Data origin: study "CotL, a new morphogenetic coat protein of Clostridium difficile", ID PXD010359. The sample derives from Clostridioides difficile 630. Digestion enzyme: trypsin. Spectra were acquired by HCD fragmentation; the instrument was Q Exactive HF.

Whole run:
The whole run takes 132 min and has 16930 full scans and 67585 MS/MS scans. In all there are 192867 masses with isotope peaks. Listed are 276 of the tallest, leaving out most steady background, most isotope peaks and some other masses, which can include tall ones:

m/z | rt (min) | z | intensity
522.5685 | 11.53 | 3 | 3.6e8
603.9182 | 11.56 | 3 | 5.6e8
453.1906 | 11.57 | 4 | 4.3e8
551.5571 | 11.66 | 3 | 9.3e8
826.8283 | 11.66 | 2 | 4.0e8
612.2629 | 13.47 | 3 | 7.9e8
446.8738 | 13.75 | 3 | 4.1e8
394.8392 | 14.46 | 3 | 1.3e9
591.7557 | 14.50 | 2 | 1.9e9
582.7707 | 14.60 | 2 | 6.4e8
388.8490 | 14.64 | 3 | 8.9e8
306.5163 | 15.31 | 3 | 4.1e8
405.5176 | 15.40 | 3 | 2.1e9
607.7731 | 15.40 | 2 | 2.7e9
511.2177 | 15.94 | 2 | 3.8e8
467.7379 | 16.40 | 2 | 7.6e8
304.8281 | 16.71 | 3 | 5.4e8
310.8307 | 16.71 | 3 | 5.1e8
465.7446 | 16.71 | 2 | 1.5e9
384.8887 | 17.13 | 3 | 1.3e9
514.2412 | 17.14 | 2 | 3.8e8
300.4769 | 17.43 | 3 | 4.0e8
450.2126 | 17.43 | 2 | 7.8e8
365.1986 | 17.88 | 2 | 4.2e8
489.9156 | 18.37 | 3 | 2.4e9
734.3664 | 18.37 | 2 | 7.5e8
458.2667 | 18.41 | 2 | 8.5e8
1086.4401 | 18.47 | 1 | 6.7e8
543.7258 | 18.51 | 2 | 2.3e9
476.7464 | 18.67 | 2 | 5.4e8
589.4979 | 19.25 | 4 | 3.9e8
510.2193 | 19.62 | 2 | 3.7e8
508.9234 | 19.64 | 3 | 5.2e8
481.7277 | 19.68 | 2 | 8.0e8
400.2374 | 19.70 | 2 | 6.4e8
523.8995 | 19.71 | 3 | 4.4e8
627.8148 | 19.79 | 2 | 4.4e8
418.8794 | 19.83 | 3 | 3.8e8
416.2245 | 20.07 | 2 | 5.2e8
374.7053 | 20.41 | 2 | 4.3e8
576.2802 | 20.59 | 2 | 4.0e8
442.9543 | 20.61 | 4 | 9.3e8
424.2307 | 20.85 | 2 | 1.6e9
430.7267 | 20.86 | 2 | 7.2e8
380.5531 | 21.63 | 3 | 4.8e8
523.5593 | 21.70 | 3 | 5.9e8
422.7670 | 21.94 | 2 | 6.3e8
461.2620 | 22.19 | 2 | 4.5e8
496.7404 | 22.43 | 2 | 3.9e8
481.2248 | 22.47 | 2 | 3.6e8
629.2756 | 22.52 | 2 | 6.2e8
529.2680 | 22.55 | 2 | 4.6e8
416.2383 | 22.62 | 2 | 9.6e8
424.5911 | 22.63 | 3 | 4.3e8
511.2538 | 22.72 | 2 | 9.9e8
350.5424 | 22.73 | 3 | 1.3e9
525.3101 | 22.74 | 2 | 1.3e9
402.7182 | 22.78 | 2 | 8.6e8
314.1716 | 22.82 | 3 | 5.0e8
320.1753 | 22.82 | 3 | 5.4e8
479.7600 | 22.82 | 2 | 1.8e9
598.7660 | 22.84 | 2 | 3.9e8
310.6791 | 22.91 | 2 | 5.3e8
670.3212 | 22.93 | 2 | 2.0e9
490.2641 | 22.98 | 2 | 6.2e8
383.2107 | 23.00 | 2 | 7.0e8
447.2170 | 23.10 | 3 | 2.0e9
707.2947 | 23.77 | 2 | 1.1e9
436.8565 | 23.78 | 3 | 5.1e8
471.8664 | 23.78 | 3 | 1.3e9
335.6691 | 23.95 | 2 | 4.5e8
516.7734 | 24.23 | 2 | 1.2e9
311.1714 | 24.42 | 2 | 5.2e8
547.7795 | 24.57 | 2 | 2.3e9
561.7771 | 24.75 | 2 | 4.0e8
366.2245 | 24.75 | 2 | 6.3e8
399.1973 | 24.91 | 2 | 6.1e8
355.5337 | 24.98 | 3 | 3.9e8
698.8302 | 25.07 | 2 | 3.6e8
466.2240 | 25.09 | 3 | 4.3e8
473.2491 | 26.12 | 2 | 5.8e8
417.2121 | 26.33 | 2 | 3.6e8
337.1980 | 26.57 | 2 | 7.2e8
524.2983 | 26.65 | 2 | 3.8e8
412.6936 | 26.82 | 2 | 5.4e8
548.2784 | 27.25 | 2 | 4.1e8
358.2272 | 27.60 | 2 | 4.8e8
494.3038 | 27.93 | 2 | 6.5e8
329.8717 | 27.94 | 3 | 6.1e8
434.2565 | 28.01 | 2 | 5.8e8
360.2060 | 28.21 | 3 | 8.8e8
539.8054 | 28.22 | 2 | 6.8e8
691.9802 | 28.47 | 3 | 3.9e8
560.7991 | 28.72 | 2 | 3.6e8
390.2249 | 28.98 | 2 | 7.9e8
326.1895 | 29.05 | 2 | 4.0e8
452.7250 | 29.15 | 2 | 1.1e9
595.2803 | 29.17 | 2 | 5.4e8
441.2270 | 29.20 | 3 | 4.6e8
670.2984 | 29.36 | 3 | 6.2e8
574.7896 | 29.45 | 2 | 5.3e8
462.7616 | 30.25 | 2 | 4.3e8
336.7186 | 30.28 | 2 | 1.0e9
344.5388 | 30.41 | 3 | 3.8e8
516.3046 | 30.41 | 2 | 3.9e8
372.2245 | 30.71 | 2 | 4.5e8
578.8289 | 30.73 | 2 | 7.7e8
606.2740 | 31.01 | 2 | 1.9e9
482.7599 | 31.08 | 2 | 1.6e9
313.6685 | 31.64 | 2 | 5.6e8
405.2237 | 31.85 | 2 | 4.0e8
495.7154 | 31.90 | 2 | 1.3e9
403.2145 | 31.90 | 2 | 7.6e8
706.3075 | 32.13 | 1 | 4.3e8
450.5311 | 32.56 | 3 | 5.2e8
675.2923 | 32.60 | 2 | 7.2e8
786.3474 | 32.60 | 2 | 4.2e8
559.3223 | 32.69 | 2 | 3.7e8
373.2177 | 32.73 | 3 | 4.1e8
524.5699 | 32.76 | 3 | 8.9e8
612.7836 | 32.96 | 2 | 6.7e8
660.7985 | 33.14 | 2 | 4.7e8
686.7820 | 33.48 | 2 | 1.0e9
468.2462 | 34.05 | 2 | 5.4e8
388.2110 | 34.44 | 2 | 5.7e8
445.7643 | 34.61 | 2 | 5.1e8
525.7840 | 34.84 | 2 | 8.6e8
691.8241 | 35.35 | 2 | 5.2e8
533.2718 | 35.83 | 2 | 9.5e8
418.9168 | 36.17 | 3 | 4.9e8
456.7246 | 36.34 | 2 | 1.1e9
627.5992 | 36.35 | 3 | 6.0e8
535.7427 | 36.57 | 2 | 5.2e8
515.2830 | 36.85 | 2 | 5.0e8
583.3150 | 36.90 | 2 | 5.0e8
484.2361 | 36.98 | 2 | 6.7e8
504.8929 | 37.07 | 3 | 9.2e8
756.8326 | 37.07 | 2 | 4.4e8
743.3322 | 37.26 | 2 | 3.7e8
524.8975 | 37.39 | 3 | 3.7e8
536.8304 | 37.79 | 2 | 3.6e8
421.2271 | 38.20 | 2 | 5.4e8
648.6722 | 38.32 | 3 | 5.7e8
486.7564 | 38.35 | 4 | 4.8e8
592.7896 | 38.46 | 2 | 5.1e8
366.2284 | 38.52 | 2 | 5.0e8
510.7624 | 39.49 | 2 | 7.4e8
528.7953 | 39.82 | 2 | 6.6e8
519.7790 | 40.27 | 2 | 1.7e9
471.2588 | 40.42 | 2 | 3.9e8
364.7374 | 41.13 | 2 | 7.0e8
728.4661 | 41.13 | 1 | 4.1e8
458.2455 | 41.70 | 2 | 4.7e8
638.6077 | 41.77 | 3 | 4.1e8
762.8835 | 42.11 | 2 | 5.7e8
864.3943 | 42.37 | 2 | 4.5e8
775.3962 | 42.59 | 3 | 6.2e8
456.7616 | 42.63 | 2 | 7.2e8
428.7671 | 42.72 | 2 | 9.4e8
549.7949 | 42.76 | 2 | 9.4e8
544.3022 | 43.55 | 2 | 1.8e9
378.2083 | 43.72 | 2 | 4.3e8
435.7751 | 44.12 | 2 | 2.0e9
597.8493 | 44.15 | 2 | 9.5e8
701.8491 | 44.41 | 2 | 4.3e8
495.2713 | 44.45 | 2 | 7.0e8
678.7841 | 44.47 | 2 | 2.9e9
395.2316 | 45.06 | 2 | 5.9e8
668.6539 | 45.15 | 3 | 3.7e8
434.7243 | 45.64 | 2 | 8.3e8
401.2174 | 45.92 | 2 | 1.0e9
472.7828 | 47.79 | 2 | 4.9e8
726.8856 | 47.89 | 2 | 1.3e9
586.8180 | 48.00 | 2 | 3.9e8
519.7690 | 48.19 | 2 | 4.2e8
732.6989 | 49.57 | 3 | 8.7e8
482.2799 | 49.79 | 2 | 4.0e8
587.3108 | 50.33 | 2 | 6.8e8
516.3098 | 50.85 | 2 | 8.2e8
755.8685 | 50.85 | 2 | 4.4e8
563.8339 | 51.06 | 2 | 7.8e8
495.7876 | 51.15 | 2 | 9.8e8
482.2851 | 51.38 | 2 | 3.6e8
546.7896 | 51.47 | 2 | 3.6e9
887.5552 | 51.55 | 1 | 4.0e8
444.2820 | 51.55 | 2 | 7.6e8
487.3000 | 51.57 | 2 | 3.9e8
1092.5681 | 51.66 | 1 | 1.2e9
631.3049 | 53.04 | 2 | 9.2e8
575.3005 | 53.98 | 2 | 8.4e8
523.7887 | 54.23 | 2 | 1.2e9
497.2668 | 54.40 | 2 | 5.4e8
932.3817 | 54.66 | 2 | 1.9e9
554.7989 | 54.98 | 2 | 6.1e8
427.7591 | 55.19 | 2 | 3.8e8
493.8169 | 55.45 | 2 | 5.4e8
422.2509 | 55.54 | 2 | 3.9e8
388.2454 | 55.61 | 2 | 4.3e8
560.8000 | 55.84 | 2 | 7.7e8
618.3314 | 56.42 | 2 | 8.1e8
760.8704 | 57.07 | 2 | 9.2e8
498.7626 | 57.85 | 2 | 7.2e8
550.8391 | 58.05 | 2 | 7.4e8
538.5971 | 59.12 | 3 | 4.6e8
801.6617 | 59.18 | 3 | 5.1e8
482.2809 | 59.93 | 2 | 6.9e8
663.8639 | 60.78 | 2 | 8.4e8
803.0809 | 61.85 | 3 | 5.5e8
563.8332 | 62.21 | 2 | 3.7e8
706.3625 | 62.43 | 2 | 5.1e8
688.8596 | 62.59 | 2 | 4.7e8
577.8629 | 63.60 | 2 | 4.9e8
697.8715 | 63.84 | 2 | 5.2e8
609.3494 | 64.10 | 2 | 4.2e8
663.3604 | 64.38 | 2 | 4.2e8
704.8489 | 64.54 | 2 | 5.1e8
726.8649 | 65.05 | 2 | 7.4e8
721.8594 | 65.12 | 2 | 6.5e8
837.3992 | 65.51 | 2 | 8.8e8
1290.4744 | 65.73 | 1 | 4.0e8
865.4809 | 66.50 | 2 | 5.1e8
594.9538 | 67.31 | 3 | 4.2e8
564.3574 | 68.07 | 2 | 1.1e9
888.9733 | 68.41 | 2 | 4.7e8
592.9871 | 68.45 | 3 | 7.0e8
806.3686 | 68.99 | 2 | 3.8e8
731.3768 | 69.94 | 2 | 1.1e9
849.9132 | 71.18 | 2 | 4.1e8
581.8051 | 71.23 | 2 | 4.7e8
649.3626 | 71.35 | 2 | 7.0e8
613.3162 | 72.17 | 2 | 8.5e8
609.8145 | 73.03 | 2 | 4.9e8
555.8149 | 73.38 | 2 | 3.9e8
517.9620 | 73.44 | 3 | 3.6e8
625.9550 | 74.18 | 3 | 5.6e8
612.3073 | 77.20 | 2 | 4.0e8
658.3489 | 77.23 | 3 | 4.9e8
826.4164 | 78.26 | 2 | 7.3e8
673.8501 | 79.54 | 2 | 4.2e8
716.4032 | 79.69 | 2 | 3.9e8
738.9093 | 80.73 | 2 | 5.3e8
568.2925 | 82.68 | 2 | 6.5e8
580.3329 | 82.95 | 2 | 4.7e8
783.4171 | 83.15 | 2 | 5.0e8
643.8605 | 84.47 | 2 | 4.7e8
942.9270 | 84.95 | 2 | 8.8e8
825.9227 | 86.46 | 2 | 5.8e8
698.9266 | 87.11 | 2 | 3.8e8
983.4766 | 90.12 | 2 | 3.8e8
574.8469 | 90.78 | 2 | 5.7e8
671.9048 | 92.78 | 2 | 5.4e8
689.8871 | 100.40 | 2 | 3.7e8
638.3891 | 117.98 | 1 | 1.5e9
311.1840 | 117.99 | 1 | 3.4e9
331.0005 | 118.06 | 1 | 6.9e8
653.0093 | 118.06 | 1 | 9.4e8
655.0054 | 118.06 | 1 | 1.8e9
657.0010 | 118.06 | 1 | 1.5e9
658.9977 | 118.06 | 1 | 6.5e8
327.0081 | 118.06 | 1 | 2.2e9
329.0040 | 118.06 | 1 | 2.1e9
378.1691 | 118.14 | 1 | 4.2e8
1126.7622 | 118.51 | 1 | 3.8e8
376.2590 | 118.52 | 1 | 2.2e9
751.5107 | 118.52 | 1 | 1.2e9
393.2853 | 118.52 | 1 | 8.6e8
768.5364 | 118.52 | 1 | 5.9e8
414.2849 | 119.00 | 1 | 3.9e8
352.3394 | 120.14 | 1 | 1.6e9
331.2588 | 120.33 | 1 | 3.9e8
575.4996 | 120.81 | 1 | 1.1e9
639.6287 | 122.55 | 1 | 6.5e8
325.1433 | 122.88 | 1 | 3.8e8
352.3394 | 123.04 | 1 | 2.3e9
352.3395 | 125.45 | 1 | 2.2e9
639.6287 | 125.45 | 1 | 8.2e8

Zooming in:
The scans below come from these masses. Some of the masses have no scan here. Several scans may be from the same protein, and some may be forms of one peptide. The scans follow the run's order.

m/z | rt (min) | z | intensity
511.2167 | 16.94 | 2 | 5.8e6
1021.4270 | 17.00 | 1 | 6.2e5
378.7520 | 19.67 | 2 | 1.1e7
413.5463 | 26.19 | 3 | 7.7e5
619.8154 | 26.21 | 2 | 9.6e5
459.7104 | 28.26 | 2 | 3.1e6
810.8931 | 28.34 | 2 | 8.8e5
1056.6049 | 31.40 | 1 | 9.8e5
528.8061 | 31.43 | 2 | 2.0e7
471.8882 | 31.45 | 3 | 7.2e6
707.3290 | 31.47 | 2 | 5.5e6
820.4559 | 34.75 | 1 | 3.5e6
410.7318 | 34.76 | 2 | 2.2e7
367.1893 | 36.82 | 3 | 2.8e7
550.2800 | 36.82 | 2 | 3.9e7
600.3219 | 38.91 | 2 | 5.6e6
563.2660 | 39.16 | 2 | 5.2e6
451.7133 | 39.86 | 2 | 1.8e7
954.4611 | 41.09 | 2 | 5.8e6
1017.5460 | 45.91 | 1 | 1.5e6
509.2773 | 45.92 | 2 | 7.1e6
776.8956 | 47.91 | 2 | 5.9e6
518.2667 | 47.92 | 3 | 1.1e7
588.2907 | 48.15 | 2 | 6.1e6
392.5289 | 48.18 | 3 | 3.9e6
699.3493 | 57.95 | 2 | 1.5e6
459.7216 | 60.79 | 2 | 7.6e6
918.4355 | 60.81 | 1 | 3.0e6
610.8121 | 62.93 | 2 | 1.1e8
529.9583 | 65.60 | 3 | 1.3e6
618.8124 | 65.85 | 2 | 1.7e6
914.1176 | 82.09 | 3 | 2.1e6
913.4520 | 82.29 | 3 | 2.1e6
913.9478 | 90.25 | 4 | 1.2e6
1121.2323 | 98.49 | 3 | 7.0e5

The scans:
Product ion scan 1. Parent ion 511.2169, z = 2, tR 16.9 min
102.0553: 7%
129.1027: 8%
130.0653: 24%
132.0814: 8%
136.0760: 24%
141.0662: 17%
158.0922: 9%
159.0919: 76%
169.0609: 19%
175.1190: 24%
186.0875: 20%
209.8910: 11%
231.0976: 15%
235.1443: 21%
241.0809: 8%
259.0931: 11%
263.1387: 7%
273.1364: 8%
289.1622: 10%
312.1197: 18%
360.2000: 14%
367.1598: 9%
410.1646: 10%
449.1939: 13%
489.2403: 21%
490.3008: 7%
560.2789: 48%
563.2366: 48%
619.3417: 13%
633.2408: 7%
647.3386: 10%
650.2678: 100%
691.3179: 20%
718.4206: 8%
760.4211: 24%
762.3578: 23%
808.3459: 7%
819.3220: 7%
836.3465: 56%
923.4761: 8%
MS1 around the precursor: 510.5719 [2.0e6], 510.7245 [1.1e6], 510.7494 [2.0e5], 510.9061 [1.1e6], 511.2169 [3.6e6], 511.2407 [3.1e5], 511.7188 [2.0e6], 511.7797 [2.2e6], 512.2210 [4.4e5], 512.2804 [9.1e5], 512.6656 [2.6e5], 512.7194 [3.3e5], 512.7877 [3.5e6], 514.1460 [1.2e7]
Peaks accounted for:
- 175.12: y1
- 289.16: y2
- 449.19: y3
- 563.24: y4
- 650.27: y5
- 836.35: y6
- 186.09: b2
- 633.24: y5-NH3
- 819.32: y6-NH3
- 410.16: y6-NH3²⁺
- 169.06: b2-NH3
- 158.09: a2
- 159.09: imm. W
First choice: ANWSNC[Carbamidomethyl]NR (confident, 99%)
Protein: Pyridoxal phosphate-dependent transferase (CD630_23820, Q181W7)

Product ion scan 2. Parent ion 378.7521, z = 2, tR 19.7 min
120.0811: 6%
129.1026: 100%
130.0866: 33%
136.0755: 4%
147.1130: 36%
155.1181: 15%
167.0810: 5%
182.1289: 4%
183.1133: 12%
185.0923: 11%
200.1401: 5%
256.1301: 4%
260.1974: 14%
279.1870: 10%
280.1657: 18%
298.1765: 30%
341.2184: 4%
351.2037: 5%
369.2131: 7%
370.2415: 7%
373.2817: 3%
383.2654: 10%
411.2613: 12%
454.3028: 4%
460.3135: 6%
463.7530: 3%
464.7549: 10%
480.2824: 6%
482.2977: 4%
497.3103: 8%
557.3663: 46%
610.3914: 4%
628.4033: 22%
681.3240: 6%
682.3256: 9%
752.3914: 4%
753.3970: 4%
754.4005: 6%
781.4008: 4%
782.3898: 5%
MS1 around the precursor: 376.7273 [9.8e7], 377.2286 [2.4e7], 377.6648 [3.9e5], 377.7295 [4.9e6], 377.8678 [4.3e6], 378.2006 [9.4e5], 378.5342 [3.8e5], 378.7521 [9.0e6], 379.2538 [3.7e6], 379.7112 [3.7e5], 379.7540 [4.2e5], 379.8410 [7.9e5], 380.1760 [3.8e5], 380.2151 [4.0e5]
Peaks accounted for:
- 147.11: y1
- 260.20: y2
- 373.28: y3
- 460.31: y4
- 557.37: y5
- 279.19: y5²⁺
- 628.40: y6
- 200.14: b2
- 497.31: b5
- 610.39: b6
- 129.10: y1-H2O
- 130.09: y1-NH3
- 182.13: b2-H2O
- 183.11: b2-NH3
- 280.17: b3-NH3
- 480.28: b5-NH3
- 370.24: precursor-NH3²⁺
- 167.08: int. PS-H2O
- 185.09: int. PS
- 256.13: int. APS
- 298.18: int. PSI
- 369.21: int. APSI
- 411.26: int. PSII
First choice: KAPSIIK (confident, 99%)
Protein: Pyridoxal phosphate-dependent transferase (CD630_23820, Q181W7)

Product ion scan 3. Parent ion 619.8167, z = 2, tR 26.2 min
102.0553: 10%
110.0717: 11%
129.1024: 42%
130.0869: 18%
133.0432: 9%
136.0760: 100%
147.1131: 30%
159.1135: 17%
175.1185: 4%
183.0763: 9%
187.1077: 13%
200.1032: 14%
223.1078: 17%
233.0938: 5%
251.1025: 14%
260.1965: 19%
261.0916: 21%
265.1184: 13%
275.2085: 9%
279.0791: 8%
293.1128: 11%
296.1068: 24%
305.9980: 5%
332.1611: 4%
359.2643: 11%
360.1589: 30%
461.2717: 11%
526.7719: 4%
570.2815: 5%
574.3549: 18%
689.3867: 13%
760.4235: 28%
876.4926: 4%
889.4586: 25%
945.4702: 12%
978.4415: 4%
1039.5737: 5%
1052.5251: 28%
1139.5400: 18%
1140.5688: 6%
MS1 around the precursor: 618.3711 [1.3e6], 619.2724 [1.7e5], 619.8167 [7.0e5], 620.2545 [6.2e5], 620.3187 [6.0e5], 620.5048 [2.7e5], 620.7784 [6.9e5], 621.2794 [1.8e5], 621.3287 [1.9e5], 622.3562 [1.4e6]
Peaks accounted for:
- 147.11: y1
- 275.21: y2
- 461.27: y4
- 574.35: y5
- 689.39: y6
- 760.42: y7
- 889.46: y8
- 1052.53: y9
- 526.77: y9²⁺
- 1139.54: y10
- 570.28: y10²⁺
- 187.11: b2
- 129.10: y1-H2O
- 130.09: y1-NH3
- 332.16: b3-H2O
- 159.11: a2
- 223.11: int. SY-CO
- 233.09: int. SY-H2O
- 251.10: int. SY
- 265.12: int. YE-CO
- 293.11: int. YE
- 102.06: imm. E
- 136.08: imm. Y
First choice: VSYEADIGEKK (confident, 99%)
Protein: Type IV pilus transporter system,ATP-binding (CD630_35120, Q181B0)

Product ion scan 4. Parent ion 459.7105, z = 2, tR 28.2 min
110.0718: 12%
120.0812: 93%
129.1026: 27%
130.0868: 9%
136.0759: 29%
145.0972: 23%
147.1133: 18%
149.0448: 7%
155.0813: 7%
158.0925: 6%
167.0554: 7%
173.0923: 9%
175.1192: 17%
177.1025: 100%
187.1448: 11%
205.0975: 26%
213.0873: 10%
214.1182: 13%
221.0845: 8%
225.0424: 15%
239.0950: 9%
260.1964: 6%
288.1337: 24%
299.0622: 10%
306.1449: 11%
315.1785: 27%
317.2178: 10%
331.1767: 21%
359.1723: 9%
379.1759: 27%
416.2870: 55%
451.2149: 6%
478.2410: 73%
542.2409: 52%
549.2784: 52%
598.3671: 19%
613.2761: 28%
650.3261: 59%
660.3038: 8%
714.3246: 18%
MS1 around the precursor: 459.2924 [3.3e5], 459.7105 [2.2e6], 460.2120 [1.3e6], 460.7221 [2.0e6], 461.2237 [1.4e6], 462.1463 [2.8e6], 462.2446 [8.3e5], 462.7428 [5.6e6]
Peaks accounted for:
- 175.12: y1
- 379.18: y3
- 542.24: y4
- 613.28: y5
- 714.32: y6
- 205.10: b2
- 306.14: b3
- 158.09: y1-NH3
- 315.18: y3-CH4SO
- 478.24: y4-CH4SO
- 549.28: y5-CH4SO
- 650.33: y6-CH4SO
- 288.13: b3-H2O
- 359.17: b4-H2O
- 177.10: a2
- 145.10: int. TA-CO
- 155.08: int. TA-H2O
- 173.09: int. TA
- 120.08: imm. F
- 136.08: imm. Y
First choice: GFTAYGM[Oxidation]R (confident, 99%)
Protein: Pyridoxal phosphate-dependent transferase (CD630_23820, Q181W7)

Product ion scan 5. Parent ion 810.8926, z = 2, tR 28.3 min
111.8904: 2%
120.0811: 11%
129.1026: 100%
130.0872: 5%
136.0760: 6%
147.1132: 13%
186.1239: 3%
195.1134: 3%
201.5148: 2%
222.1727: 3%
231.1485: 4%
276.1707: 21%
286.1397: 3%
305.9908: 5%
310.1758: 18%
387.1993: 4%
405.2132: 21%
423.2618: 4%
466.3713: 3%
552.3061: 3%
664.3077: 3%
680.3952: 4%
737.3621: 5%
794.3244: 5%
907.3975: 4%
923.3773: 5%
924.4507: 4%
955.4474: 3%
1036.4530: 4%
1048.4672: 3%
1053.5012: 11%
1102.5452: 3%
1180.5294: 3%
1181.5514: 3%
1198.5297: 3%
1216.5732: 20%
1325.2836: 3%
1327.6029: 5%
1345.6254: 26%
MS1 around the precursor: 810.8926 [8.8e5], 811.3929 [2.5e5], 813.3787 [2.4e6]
Peaks accounted for:
- 147.11: y1
- 310.18: y2
- 423.26: y3
- 552.31: y4
- 680.40: y5
- 924.45: y7
- 1053.50: y8
- 1216.57: y9
- 1345.63: y10
- 737.36: y11²⁺
- 276.17: b2
- 405.21: b3
- 1198.53: b9
- 129.10: y1-H2O
- 130.09: y1-NH3
- 1327.60: y10-H2O
- 664.31: y10-H2O²⁺
- 387.20: b3-H2O
- 794.32: b6-H2O
- 923.38: b7-H2O
- 1180.53: b9-H2O
- 120.08: imm. F
- 136.08: imm. Y
First choice: FKEYEDEKEIYK (confident, 99%)
Protein: Pyridoxal phosphate-dependent transferase (CD630_23820, Q181W7)

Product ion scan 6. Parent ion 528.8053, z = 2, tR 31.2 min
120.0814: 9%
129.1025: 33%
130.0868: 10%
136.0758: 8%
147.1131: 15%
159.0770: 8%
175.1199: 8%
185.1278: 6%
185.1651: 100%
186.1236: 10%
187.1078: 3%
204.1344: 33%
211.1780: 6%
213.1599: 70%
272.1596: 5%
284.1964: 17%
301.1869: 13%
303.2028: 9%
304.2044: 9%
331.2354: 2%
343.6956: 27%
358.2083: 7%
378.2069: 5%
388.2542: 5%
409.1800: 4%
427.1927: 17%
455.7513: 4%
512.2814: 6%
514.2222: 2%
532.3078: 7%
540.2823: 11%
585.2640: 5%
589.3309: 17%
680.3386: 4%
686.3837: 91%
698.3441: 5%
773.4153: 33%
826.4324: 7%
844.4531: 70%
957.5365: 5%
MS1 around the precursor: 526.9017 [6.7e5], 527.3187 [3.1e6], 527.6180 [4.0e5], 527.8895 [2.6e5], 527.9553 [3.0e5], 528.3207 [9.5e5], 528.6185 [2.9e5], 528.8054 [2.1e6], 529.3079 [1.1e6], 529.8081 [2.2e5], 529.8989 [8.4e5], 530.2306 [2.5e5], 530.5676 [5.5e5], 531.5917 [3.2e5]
Peaks accounted for:
- 147.11: y1
- 331.24: y3
- 388.25: y4
- 532.31: y6
- 589.33: y7
- 686.38: y8
- 343.70: y8²⁺
- 773.42: y9
- 844.45: y10
- 957.54: y11
- 213.16: b2
- 284.20: b3
- 129.10: y1-H2O
- 130.09: y1-NH3
- 378.21: y9-H2O²⁺
- 185.17: a2
- 159.08: int. AS
- 185.13: int. LA
- 272.16: int. LAS
- 427.19: int. PGGSGA
First choice: VLASPGGSGAIK (confident, 99%)
Protein: Pyridoxal phosphate-dependent transferase (CD630_23820, Q181W7)

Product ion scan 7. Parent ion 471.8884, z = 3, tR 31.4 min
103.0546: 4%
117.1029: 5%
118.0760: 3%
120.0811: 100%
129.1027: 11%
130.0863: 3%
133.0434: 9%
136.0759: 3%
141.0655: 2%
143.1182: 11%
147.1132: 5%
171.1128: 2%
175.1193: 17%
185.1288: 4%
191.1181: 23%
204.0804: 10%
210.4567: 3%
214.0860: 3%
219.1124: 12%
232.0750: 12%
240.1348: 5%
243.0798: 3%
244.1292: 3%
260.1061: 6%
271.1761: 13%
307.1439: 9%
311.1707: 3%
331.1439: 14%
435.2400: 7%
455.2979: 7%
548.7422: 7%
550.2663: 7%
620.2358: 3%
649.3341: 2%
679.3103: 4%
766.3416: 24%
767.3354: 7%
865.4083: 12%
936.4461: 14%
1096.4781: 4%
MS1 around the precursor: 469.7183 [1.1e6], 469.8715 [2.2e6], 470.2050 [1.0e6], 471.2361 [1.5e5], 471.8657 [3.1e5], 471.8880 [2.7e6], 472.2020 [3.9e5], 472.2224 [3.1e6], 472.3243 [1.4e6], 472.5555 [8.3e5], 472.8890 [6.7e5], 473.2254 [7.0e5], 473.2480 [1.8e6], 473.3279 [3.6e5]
Peaks accounted for:
- 147.11: y1
- 307.14: y2
- 435.24: y3
- 550.27: y4
- 679.31: y5
- 766.34: y6
- 865.41: y7
- 936.45: y8
- 1096.48: y9
- 548.74: y9²⁺
- 219.11: b2
- 129.10: y1-H2O
- 130.09: y1-NH3
- 191.12: a2
- 143.12: int. AV-CO
- 171.11: int. AV
- 204.08: int. C[Carbamidomethyl]A-CO
- 232.08: int. C[Carbamidomethyl]A
- 244.13: int. DK
- 260.11: int. VC[Carbamidomethyl]
- 331.14: int. AVC[Carbamidomethyl]
- 120.08: imm. F
- 133.04: imm. C(cam)
First choice: FAVC[Carbamidomethyl]AVSEDKC[Carbamidomethyl]K (confident, 99%)
Protein: Pyridoxal phosphate-dependent transferase (CD630_23820, Q181W7)

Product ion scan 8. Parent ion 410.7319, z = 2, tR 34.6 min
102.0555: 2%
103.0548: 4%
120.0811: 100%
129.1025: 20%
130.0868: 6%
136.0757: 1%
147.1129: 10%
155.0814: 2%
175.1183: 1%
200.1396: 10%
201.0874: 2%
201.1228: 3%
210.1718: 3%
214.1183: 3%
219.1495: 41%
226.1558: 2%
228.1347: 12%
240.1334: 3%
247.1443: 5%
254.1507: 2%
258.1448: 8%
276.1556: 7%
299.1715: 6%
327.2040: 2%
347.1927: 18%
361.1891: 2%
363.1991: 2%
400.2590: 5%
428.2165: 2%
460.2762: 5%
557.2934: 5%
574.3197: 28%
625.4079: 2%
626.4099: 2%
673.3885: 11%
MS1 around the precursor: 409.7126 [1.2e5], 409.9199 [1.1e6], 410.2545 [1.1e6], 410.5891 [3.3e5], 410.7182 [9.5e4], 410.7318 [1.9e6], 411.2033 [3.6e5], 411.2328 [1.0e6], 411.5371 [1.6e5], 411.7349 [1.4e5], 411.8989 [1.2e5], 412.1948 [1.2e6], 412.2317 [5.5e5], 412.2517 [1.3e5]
Peaks accounted for:
- 147.11: y1
- 276.16: y2
- 347.19: y3
- 460.28: y4
- 574.32: y5
- 673.39: y6
- 247.14: b2
- 361.19: b3
- 129.10: y1-H2O
- 130.09: y1-NH3
- 258.14: y2-H2O
- 557.29: y5-NH3
- 219.15: a2
- 200.14: int. NI-CO
- 201.09: int. AE
- 214.12: int. VN
- 228.13: int. NI
- 299.17: int. NIA
- 327.20: int. VNI
- 428.22: int. NIAE
- 102.06: imm. E
- 120.08: imm. F
First choice: FVNIAEK (confident, 99%)
Protein: Pyridoxal phosphate-dependent transferase (CD630_23820, Q181W7)

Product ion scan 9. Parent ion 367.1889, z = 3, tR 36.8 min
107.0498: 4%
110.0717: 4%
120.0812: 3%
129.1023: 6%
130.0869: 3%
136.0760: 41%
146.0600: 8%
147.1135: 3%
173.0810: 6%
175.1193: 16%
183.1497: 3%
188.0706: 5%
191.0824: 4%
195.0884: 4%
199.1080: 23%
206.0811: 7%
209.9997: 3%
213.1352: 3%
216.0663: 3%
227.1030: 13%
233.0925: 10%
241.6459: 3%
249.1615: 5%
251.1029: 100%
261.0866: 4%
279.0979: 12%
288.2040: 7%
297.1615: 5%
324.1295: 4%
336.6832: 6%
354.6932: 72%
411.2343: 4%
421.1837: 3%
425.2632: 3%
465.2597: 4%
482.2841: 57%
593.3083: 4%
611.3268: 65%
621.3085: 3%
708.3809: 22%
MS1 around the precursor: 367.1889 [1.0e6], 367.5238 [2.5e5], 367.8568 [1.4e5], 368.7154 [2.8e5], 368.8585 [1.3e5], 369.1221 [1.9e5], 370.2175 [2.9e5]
Peaks accounted for:
- 175.12: y1
- 288.20: y2
- 425.26: y3
- 213.14: y3²⁺
- 482.28: y4
- 241.65: y4²⁺
- 611.33: y5
- 708.38: y6
- 354.69: y6²⁺
- 411.23: y7²⁺
- 279.10: b2
- 465.26: y4-NH3
- 297.16: y5-H2O²⁺
- 261.09: b2-H2O
- 251.10: a2
- 195.09: int. GH
- 199.11: int. PE-CO
- 227.10: int. PE
- 324.13: int. EGH
- 421.18: int. PEGH
- 110.07: imm. H
- 136.08: imm. Y
First choice: DYLPEGHIR (confident, 99%)
Protein: Pyridoxal phosphate-dependent transferase (CD630_23820, Q181W7)

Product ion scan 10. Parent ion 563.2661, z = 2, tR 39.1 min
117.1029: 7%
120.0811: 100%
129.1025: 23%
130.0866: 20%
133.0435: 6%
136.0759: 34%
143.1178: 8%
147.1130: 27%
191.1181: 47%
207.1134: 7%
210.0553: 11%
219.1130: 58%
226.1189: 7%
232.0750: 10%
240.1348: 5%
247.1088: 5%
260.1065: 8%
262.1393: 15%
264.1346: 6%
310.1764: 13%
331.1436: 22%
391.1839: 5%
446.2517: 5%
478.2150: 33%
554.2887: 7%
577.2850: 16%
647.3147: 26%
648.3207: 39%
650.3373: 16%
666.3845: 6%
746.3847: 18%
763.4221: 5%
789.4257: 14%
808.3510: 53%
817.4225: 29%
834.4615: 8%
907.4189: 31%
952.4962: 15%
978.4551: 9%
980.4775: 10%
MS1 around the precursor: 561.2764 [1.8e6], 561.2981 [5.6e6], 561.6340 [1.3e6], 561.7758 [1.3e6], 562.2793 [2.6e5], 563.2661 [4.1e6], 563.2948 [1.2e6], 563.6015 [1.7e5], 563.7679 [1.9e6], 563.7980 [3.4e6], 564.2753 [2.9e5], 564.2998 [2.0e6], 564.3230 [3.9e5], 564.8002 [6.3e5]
Relative to scan 7, this peptide measures about 288.13 Da lighter. Shared peaks include that scan's b2 and y1. Moved by the same mass: that scan's y4 to 262.14 (y2 here), y5 to 391.18 (y3 here), y7 to 577.29 (y5 here), y9 to 808.35 (y7 here).
Peaks accounted for:
- 147.11: y1
- 262.14: y2
- 391.18: y3
- 577.29: y5
- 808.35: y7
- 907.42: y8
- 978.46: y9
- 219.11: b2
- 478.22: b4
- 648.32: b6
- 129.10: y1-H2O
- 130.09: y1-NH3
- 191.12: a2
- 232.08: int. C[Carbamidomethyl]A
- 260.11: int. VC[Carbamidomethyl]
- 331.14: int. AVC[Carbamidomethyl]
- 120.08: imm. F
- 133.04: imm. C(cam)
First choice: FAVC[Carbamidomethyl]AVSEDK (confident, 99%)
Protein: Pyridoxal phosphate-dependent transferase (CD630_23820, Q181W7)

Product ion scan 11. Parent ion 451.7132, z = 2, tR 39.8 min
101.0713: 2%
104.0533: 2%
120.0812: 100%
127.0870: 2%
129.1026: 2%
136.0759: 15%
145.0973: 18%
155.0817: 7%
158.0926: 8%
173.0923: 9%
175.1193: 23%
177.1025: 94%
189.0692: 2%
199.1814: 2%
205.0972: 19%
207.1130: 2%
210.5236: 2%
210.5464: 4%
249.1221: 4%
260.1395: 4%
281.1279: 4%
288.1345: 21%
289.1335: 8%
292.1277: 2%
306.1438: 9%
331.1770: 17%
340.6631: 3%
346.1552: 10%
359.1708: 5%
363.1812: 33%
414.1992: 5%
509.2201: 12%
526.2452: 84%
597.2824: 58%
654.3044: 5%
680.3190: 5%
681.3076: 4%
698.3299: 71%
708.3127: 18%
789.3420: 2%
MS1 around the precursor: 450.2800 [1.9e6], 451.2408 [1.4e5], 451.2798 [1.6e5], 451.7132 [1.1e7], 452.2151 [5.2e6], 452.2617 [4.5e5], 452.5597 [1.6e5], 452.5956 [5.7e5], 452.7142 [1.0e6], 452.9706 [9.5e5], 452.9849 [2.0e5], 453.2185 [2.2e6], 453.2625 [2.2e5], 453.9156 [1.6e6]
Relative to scan 4, this peptide measures about 15.99 Da lighter. The peaks in common include that scan's b2, b3 and y1. Moved by the same mass: that scan's y3 to 363.18, y4 to 526.25, y5 to 597.28, y6 to 698.33.
Peaks accounted for:
- 175.12: y1
- 363.18: y3
- 526.25: y4
- 597.28: y5
- 698.33: y6
- 205.10: b2
- 306.14: b3
- 158.09: y1-NH3
- 289.13: y2-NH3
- 346.16: y3-NH3
- 509.22: y4-NH3
- 680.32: y6-H2O
- 681.31: y6-NH3
- 340.66: y6-H2O²⁺
- 414.20: y7-H2O²⁺
- 288.13: b3-H2O
- 359.17: b4-H2O
- 177.10: a2
- 145.10: int. TA-CO
- 155.08: int. TA-H2O
- 173.09: int. TA
- 189.07: int. GM
- 249.12: int. FT
- 292.13: int. AYG
- 104.05: imm. M
- 120.08: imm. F
- 136.08: imm. Y
First choice: GFTAYGMR (confident, 99%)
Protein: Pyridoxal phosphate-dependent transferase (CD630_23820, Q181W7)

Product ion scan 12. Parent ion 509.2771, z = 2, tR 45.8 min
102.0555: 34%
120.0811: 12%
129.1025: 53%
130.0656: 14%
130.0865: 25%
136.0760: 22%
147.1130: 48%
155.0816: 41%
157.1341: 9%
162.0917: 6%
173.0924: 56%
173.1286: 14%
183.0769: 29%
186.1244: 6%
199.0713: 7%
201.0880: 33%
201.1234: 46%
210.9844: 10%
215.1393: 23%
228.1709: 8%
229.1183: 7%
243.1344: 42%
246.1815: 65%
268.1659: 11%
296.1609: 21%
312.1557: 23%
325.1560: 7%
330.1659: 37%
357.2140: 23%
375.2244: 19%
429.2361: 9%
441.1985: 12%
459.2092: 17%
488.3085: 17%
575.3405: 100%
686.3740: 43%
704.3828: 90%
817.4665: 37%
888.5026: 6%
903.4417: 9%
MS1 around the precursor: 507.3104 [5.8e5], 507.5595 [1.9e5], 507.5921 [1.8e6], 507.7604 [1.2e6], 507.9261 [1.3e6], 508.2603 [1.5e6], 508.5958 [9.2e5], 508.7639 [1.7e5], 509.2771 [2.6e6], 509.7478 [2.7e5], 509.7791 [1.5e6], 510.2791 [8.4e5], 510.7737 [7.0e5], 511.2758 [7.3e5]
Peaks accounted for:
- 147.11: y1
- 246.18: y2
- 375.22: y3
- 488.31: y4
- 575.34: y5
- 704.38: y6
- 817.47: y7
- 888.50: y8
- 201.09: b2
- 129.10: y1-H2O
- 130.09: y1-NH3
- 228.17: y2-H2O
- 357.21: y3-H2O
- 686.37: y6-H2O
- 183.08: b2-H2O
- 296.16: b3-H2O
- 102.06: a1
- 173.09: a2
- 173.13: int. SL-CO
- 201.12: int. SL
- 215.14: int. LE-CO
- 229.12: int. EV
- 243.13: int. LE
- 312.16: int. LES-H2O
- 330.17: int. LES
- 429.24: int. SLEV
- 459.21: int. ESLE
First choice: EALESLEVK (confident, 99%)
Protein: Pyridoxal phosphate-dependent transferase (CD630_23820, Q181W7)

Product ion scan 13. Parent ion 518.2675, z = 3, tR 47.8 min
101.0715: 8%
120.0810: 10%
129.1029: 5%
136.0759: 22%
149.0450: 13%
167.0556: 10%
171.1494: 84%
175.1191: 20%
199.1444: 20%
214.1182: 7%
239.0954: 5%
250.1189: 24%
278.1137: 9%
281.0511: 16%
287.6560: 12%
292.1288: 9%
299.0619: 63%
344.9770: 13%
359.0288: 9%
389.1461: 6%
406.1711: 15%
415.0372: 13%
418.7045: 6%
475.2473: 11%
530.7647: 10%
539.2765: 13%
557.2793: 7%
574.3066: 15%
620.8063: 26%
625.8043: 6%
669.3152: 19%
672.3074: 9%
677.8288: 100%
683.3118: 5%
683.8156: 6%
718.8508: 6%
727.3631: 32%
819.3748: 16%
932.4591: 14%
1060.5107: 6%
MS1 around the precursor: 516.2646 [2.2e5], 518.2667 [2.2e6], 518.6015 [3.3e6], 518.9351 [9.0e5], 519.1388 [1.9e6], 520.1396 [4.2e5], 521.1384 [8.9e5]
Peaks accounted for:
- 175.12: y1
- 574.31: y4
- 287.66: y4²⁺
- 418.70: y6²⁺
- 475.25: y7²⁺
- 539.28: y8²⁺
- 620.81: y9²⁺
- 677.83: y10²⁺
- 727.36: y11²⁺
- 199.14: b2
- 557.28: y4-NH3
- 672.31: y5-NH3
- 819.37: y6-NH3
- 932.46: y7-NH3
- 1060.51: y8-NH3
- 530.76: y8-NH3²⁺
- 669.32: y10-NH3²⁺
- 718.85: y11-NH3²⁺
- 171.15: a2
- 214.12: int. VN
- 250.12: int. NY-CO
- 278.11: int. NY
- 292.13: int. YQ
- 406.17: int. NYQ
- 101.07: imm. Q
- 120.08: imm. F
- 136.08: imm. Y
First choice: VVNYQLFDENRR (confident, 99%)
Protein: Pyridoxal phosphate-dependent transferase (CD630_23820, Q181W7)

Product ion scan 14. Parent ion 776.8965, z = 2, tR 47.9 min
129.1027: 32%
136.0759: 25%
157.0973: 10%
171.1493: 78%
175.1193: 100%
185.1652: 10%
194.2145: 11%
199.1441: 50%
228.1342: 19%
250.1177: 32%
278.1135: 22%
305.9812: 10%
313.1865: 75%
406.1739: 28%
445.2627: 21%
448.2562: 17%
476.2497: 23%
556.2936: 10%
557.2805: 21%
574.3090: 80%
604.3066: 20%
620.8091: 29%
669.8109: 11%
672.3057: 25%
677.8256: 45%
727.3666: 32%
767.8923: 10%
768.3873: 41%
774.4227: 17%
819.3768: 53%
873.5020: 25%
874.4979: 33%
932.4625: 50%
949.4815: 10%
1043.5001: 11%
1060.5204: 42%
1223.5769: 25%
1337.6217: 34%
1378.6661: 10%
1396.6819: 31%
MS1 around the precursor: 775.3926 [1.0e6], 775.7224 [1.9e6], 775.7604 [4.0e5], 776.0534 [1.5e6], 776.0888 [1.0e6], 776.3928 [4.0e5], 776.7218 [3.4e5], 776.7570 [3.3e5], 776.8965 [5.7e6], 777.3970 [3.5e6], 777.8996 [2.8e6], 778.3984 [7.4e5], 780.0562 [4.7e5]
The same neutral mass as scan 13, in a different charge state and at about the same time. Shared peaks include scan 13's b2, y1, y4, y9²⁺, y10²⁺ and y11²⁺.
Peaks accounted for:
- 175.12: y1
- 445.26: y3
- 574.31: y4
- 949.48: y7
- 620.81: y9²⁺
- 677.83: y10²⁺
- 727.37: y11²⁺
- 199.14: b2
- 313.19: b3
- 476.25: b4
- 604.31: b5
- 1378.67: b11
- 556.29: y4-H2O
- 557.28: y4-NH3
- 672.31: y5-NH3
- 819.38: y6-NH3
- 932.46: y7-NH3
- 1060.52: y8-NH3
- 1223.58: y9-NH3
- 1337.62: y10-NH3
- 171.15: a2
- 448.26: a4
- 767.89: precursor-H2O²⁺
- 768.39: precursor-NH3²⁺
- 250.12: int. NY-CO
- 278.11: int. NY
- 406.17: int. NYQ
- 136.08: imm. Y
First choice: VVNYQLFDENRR (confident, 99%)
Protein: Pyridoxal phosphate-dependent transferase (CD630_23820, Q181W7)

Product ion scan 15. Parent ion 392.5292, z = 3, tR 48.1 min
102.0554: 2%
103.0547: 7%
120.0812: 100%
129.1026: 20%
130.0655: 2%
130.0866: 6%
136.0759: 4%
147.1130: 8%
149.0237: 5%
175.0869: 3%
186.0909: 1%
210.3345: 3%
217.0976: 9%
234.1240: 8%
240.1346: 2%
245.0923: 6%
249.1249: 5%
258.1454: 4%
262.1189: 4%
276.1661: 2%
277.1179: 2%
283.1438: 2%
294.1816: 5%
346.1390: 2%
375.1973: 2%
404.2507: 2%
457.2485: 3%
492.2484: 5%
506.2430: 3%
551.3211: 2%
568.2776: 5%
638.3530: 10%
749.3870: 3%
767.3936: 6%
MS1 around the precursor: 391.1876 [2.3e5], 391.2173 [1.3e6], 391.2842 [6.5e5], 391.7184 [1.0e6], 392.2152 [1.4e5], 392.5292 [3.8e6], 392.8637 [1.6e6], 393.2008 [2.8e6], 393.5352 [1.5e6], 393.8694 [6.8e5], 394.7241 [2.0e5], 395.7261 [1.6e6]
Peaks accounted for:
- 147.11: y1
- 404.25: y3
- 551.32: y4
- 276.17: y4²⁺
- 638.35: y5
- 767.39: y6
- 262.12: b2
- 129.10: y1-H2O
- 130.09: y1-NH3
- 258.15: y2-H2O
- 749.39: y6-H2O
- 375.20: y6-H2O²⁺
- 506.24: y8-NH3²⁺
- 245.09: b2-NH3
- 234.12: a2
- 249.12: int. FE-CO
- 277.12: int. FE
- 492.25: int. ESFK
- 102.06: imm. E
- 120.08: imm. F
First choice: FNFESFKEK (confident, 99%)
Protein: Pyridoxal phosphate-dependent transferase (CD630_23820, Q181W7)

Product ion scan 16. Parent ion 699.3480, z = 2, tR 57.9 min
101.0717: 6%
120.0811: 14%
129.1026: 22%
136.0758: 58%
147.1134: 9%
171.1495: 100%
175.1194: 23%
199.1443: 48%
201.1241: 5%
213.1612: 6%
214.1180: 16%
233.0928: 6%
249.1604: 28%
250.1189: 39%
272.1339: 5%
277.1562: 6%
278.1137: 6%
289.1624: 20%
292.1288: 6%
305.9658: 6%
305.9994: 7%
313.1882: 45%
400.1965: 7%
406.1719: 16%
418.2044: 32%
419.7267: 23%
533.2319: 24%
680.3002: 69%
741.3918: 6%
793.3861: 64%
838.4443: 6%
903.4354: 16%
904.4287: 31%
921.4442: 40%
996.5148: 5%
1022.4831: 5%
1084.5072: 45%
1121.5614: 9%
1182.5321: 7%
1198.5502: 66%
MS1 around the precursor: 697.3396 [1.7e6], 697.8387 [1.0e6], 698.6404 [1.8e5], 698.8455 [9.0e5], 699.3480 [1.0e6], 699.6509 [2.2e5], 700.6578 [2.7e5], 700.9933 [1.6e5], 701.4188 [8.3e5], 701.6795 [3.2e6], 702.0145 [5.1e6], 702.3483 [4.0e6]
Peaks accounted for:
- 175.12: y1
- 289.16: y2
- 418.20: y3
- 533.23: y4
- 680.30: y5
- 793.39: y6
- 921.44: y7
- 1084.51: y8
- 1198.55: y9
- 199.14: b2
- 313.19: b3
- 272.13: y2-NH3
- 400.20: y3-H2O
- 903.44: y7-H2O
- 171.15: a2
- 214.12: int. VN
- 250.12: int. NY-CO
- 278.11: int. NY
- 292.13: int. YQ
- 406.17: int. NYQ
- 101.07: imm. Q
- 120.08: imm. F
- 136.08: imm. Y
First choice: VVNYQLFDENR selected as M+1 (confident, 99%)
Protein: Pyridoxal phosphate-dependent transferase (CD630_23820, Q181W7)

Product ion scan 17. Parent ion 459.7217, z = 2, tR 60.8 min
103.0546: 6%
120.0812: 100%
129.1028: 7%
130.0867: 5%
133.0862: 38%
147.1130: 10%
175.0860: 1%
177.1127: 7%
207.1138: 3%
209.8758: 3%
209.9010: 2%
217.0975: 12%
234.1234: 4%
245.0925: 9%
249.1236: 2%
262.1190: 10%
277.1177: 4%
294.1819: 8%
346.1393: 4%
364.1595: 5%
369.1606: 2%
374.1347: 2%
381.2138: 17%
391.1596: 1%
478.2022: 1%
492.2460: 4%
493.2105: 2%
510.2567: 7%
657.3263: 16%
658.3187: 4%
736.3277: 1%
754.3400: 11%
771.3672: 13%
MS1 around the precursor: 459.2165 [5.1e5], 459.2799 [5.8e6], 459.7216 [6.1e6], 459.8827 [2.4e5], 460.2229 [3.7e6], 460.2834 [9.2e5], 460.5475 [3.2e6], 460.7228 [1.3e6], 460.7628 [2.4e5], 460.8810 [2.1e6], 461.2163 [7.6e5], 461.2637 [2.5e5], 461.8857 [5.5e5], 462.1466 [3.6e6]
Compared with scan 15, this peptide measures about 257.14 Da lighter. Recurring here: that scan's b2 and y1. Moved by the same mass: scan 15's y4 to 294.18 (y2 here), y5 to 381.21 (y3 here), y6 to 510.26 (y4 here).
Peaks accounted for:
- 147.11: y1
- 294.18: y2
- 381.21: y3
- 510.26: y4
- 657.33: y5
- 771.37: y6
- 262.12: b2
- 129.10: y1-H2O
- 130.09: y1-NH3
- 492.25: y4-H2O
- 754.34: y6-NH3
- 245.09: b2-NH3
- 234.12: a2
- 249.12: int. FE-CO
- 277.12: int. FE
- 391.16: int. NFE
- 120.08: imm. F
First choice: FNFESFK (confident, 99%)
Protein: Pyridoxal phosphate-dependent transferase (CD630_23820, Q181W7)

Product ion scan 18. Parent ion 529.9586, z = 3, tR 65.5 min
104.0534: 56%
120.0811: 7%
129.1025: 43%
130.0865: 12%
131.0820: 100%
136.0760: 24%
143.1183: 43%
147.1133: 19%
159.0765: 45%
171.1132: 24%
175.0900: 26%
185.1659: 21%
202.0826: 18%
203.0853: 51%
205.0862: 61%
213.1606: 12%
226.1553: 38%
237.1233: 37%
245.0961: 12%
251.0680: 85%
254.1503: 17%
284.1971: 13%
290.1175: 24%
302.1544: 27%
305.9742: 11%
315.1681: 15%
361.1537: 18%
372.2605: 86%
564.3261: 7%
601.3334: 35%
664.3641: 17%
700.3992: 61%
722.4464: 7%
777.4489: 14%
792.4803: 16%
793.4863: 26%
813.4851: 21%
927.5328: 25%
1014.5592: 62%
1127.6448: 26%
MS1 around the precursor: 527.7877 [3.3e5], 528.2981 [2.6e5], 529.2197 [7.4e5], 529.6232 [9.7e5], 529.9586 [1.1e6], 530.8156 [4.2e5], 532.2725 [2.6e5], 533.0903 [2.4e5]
Peaks accounted for:
- 147.11: y1
- 372.26: y3
- 601.33: y5
- 700.40: y6
- 813.49: y7
- 927.53: y8
- 1014.56: y9
- 1127.64: y10
- 564.33: y10²⁺
- 159.08: b2
- 290.12: b3
- 361.15: b4
- 129.10: y1-H2O
- 130.09: y1-NH3
- 131.08: a2
- 143.12: int. AV-CO
- 171.11: int. AV
- 175.09: int. AM-CO
- 185.17: int. VL-CO
- 202.08: int. SN
- 203.09: int. AM
- 213.16: int. VL
- 226.16: int. PK
- 284.20: int. AVL
- 302.15: int. MAV
- 315.17: int. LSN
- 104.05: imm. M
First choice: SAMAVLSNIVNDPKK selected as M+1 (confident, 99%)
Protein: Pyridoxal phosphate-dependent transferase (CD630_23820, Q181W7)

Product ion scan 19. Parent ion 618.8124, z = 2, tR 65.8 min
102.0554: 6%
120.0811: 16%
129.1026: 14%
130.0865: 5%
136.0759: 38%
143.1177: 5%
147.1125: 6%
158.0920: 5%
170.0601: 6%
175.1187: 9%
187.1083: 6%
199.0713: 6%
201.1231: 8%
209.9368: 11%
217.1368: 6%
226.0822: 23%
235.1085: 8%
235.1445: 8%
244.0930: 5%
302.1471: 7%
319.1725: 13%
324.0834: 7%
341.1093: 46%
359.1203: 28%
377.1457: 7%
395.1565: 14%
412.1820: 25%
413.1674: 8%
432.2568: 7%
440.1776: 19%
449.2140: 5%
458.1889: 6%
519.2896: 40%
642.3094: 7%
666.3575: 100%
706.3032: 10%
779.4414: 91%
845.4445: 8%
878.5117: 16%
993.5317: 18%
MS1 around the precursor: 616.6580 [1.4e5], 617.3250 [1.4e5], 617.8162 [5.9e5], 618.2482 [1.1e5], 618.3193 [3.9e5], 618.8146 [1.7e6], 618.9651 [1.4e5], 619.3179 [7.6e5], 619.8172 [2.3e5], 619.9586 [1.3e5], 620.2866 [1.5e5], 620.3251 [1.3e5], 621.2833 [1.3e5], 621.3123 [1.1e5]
Peaks accounted for:
- 175.12: y1
- 319.17: y3
- 432.26: y4
- 519.29: y5
- 666.36: y6
- 779.44: y7
- 878.51: y8
- 993.53: y9
- 244.09: b2
- 359.12: b3
- 458.19: b4
- 158.09: y1-NH3
- 302.15: y3-NH3
- 226.08: b2-H2O
- 341.11: b3-H2O
- 440.18: b4-H2O
- 102.06: a1
- 201.12: int. SI
- 235.11: int. FS
- 120.08: imm. F
First choice: ENDVIFSISGR (confident, 99%)
Protein: Pyridoxal phosphate-dependent transferase (CD630_23820, Q181W7)

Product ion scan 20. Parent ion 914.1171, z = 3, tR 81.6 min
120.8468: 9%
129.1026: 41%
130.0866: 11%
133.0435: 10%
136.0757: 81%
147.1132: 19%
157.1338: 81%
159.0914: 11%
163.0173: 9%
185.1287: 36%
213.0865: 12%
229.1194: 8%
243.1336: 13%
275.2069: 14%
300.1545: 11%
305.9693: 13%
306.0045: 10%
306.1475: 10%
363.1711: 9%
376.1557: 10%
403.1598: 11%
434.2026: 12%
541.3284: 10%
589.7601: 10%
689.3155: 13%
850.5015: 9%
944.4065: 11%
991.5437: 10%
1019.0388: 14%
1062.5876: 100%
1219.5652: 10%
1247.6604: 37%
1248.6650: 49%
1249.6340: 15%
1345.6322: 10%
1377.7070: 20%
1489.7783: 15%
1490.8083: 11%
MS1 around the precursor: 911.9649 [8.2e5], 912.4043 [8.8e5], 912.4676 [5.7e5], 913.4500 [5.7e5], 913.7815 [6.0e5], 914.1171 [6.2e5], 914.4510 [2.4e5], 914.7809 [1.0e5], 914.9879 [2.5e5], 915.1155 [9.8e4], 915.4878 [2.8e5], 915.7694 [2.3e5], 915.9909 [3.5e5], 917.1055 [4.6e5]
Peaks accounted for:
- 147.11: y1
- 275.21: y2
- 850.50: y7
- 1062.59: y9
- 1247.66: y11
- 1489.78: y13
- 185.13: b2
- 300.15: b3
- 944.41: b9
- 129.10: y1-H2O
- 130.09: y1-NH3
- 1345.63: b13-NH3
- 157.13: a2
- 213.09: int. PD
- 229.12: int. LD
- 243.13: int. EI
- 689.32: int. PDYLEA
- 133.04: imm. C(cam)
- 136.08: imm. Y
- 1248.67: y11 isotope
First choice: ALDNC[Carbamidomethyl]EIGAYAALEGQPDYLEAVKK selected as M+2 (fairly confident, 90%)
Protein: Pyridoxal phosphate-dependent transferase (CD630_23820, Q181W7)

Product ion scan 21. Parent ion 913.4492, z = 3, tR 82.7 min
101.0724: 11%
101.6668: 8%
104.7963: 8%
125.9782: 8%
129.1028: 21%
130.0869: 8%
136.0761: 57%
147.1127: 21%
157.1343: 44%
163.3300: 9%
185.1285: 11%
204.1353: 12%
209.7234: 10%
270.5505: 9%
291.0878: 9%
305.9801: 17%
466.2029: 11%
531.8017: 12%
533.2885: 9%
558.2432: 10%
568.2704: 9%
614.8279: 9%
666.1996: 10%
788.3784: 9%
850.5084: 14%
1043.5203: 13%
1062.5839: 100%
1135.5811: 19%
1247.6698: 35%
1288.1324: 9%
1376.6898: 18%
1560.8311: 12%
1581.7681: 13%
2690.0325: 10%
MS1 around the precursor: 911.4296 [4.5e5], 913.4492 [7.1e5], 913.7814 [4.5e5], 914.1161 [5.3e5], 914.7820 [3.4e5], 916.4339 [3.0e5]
Peaks accounted for:
- 147.11: y1
- 850.51: y7
- 1062.58: y9
- 531.80: y9²⁺
- 1247.67: y11
- 1376.69: y12
- 1560.83: y14
- 185.13: b2
- 129.10: y1-H2O
- 130.09: y1-NH3
- 157.13: a2
- 101.07: imm. Q
- 136.08: imm. Y
First choice: ALDNC[Carbamidomethyl]EIGAYAALEGQPDYLEAVKK (fairly confident, 90%)
Protein: Pyridoxal phosphate-dependent transferase (CD630_23820, Q181W7)

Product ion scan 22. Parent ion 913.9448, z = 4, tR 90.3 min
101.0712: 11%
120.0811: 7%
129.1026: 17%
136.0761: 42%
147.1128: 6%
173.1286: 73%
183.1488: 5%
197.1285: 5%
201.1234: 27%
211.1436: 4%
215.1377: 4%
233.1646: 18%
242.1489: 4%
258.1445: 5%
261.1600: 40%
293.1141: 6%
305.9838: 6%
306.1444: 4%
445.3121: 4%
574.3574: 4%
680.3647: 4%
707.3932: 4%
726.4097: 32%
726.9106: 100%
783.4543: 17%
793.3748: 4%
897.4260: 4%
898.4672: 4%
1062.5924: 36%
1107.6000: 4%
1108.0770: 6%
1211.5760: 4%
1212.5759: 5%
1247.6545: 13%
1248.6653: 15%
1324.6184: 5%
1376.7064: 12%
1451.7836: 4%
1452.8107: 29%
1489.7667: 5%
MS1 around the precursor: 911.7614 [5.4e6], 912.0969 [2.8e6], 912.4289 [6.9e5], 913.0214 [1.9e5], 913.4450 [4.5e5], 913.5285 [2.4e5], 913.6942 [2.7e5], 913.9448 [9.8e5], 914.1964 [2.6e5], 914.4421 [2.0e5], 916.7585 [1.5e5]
Peaks accounted for:
- 147.11: y1
- 445.31: y4
- 574.36: y5
- 1062.59: y9
- 1247.65: y11
- 1376.71: y12
- 1489.77: y13
- 201.12: b2
- 1212.58: b10
- 129.10: y1-H2O
- 1211.58: y22-NH3²⁺
- 173.13: a2
- 242.15: int. IGA
- 306.14: int. AYA
- 101.07: imm. Q
- 136.08: imm. Y
- 1248.67: y11 isotope
First choice: TVYEEYKALDNC[Carbamidomethyl]EIGAYAALEGQPDYLEAVKK selected as M+2 (fairly confident, 85%); alternatively TVYEEYKALDN[Deamidated]C[Carbamidomethyl]EIGAYAALEGQPDYLEAVKK selected as M+1 (doubtful, 5%)
Protein: Pyridoxal phosphate-dependent transferase (CD630_23820, Q181W7)

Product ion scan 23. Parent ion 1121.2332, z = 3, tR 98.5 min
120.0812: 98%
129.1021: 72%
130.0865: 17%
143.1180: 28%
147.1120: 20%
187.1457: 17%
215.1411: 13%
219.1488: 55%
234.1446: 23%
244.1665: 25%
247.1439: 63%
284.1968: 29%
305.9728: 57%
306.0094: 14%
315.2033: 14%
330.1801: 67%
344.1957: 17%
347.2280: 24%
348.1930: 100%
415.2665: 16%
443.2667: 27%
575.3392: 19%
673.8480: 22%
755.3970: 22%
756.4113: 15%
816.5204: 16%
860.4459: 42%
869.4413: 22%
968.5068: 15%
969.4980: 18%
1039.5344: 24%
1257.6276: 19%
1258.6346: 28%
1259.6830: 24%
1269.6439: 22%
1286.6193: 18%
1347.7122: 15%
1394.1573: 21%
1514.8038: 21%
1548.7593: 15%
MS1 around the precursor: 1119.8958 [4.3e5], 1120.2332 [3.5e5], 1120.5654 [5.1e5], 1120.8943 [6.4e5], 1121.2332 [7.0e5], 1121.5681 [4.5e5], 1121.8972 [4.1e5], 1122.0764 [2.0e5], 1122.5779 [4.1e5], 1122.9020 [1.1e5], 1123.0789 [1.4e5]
Peaks accounted for:
- 147.11: y1
- 234.14: y2
- 347.23: y3
- 575.34: y5
- 816.52: y7
- 1286.62: y23²⁺
- 1394.16: y25²⁺
- 247.14: b2
- 348.19: b3
- 129.10: y1-H2O
- 130.09: y1-NH3
- 1548.76: y28-H2O²⁺
- 330.18: b3-H2O
- 443.27: b4-H2O
- 219.15: a2
- 120.08: imm. F
First choice: VFTIINTPAHN[Deamidated]PTGYSVADDEWDKILDLSK selected as M+1 (tentative, 55%); alternatively VFTIINTPAHNPTGYSVADDEWDKILDLSK selected as M+2 (doubtful, 20%); alternatively VFTIIN[Deamidated]TPAHNPTGYSVADDEWDKILDLSK selected as M+1 (doubtful, 10%)
Protein: Pyridoxal phosphate-dependent transferase (CD630_23820, Q181W7)

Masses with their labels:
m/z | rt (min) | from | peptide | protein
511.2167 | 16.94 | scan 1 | ANWSNC[Carbamidomethyl]NR | Pyridoxal phosphate-dependent transferase (Q181W7)
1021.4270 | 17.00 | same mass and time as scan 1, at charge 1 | ANWSNC[Carbamidomethyl]NR | Pyridoxal phosphate-dependent transferase (Q181W7)
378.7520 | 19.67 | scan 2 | KAPSIIK | Pyridoxal phosphate-dependent transferase (Q181W7)
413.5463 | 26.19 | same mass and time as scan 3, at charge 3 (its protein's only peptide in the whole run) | VSYEADIGEKK | Type IV pilus transporter system,ATP-binding (Q181B0) (rests on one peptide)
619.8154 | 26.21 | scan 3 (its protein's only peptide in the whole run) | VSYEADIGEKK | Type IV pilus transporter system,ATP-binding (Q181B0) (rests on one peptide)
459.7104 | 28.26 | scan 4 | GFTAYGM[Oxidation]R | Pyridoxal phosphate-dependent transferase (Q181W7)
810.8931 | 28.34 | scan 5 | FKEYEDEKEIYK | Pyridoxal phosphate-dependent transferase (Q181W7)
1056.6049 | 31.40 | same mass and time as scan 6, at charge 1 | VLASPGGSGAIK | Pyridoxal phosphate-dependent transferase (Q181W7)
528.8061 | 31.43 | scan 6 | VLASPGGSGAIK | Pyridoxal phosphate-dependent transferase (Q181W7)
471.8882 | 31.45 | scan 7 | FAVC[Carbamidomethyl]AVSEDKC[Carbamidomethyl]K | Pyridoxal phosphate-dependent transferase (Q181W7)
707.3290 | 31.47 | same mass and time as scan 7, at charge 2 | FAVC[Carbamidomethyl]AVSEDKC[Carbamidomethyl]K | Pyridoxal phosphate-dependent transferase (Q181W7)
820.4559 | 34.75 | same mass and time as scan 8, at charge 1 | FVNIAEK | Pyridoxal phosphate-dependent transferase (Q181W7)
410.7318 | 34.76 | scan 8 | FVNIAEK | Pyridoxal phosphate-dependent transferase (Q181W7)
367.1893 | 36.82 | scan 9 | DYLPEGHIR | Pyridoxal phosphate-dependent transferase (Q181W7)
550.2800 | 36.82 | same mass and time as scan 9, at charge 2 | DYLPEGHIR | Pyridoxal phosphate-dependent transferase (Q181W7)
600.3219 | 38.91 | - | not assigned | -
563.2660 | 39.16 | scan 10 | FAVC[Carbamidomethyl]AVSEDK | Pyridoxal phosphate-dependent transferase (Q181W7)
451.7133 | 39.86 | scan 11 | GFTAYGMR | Pyridoxal phosphate-dependent transferase (Q181W7)
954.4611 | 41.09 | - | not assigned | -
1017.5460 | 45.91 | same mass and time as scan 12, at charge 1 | EALESLEVK | Pyridoxal phosphate-dependent transferase (Q181W7)
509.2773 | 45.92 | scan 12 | EALESLEVK | Pyridoxal phosphate-dependent transferase (Q181W7)
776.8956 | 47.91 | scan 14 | VVNYQLFDENRR | Pyridoxal phosphate-dependent transferase (Q181W7)
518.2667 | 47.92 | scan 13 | VVNYQLFDENRR | Pyridoxal phosphate-dependent transferase (Q181W7)
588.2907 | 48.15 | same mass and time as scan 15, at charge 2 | FNFESFKEK | Pyridoxal phosphate-dependent transferase (Q181W7)
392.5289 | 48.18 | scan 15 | FNFESFKEK | Pyridoxal phosphate-dependent transferase (Q181W7)
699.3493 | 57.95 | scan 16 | VVNYQLFDENR selected as M+1 | Pyridoxal phosphate-dependent transferase (Q181W7)
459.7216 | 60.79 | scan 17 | FNFESFK | Pyridoxal phosphate-dependent transferase (Q181W7)
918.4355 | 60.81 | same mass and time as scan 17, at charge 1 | FNFESFK | Pyridoxal phosphate-dependent transferase (Q181W7)
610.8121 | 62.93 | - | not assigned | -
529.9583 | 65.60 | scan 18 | SAMAVLSNIVNDPKK selected as M+1 | Pyridoxal phosphate-dependent transferase (Q181W7)
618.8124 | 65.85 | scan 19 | ENDVIFSISGR | Pyridoxal phosphate-dependent transferase (Q181W7)
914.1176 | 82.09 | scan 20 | ALDNC[Carbamidomethyl]EIGAYAALEGQPDYLEAVKK selected as M+2 | Pyridoxal phosphate-dependent transferase (Q181W7)
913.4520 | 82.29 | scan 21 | ALDNC[Carbamidomethyl]EIGAYAALEGQPDYLEAVKK | Pyridoxal phosphate-dependent transferase (Q181W7)
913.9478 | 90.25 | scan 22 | TVYEEYKALDNC[Carbamidomethyl]EIGAYAALEGQPDYLEAVKK selected as M+2 | Pyridoxal phosphate-dependent transferase (Q181W7)
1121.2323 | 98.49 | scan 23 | VFTIINTPAHN[Deamidated]PTGYSVADDEWDKILDLSK selected as M+1 (uncertain) | Pyridoxal phosphate-dependent transferase (Q181W7)

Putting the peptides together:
- Scans 1, 2, 4, 5, 6, 7, 8, 9, 10, 11, 12, 13, 14, 15, 16, 17, 18, 19, 20, 21, 22 and 23: 19 peptides of Pyridoxal phosphate-dependent transferase (CD630_23820, Q181W7). These scans cover residues 15-25, 58-89, 94-114, 148-175, 179-208, 261-268, 295-329 and 389-416 of its 419 residues.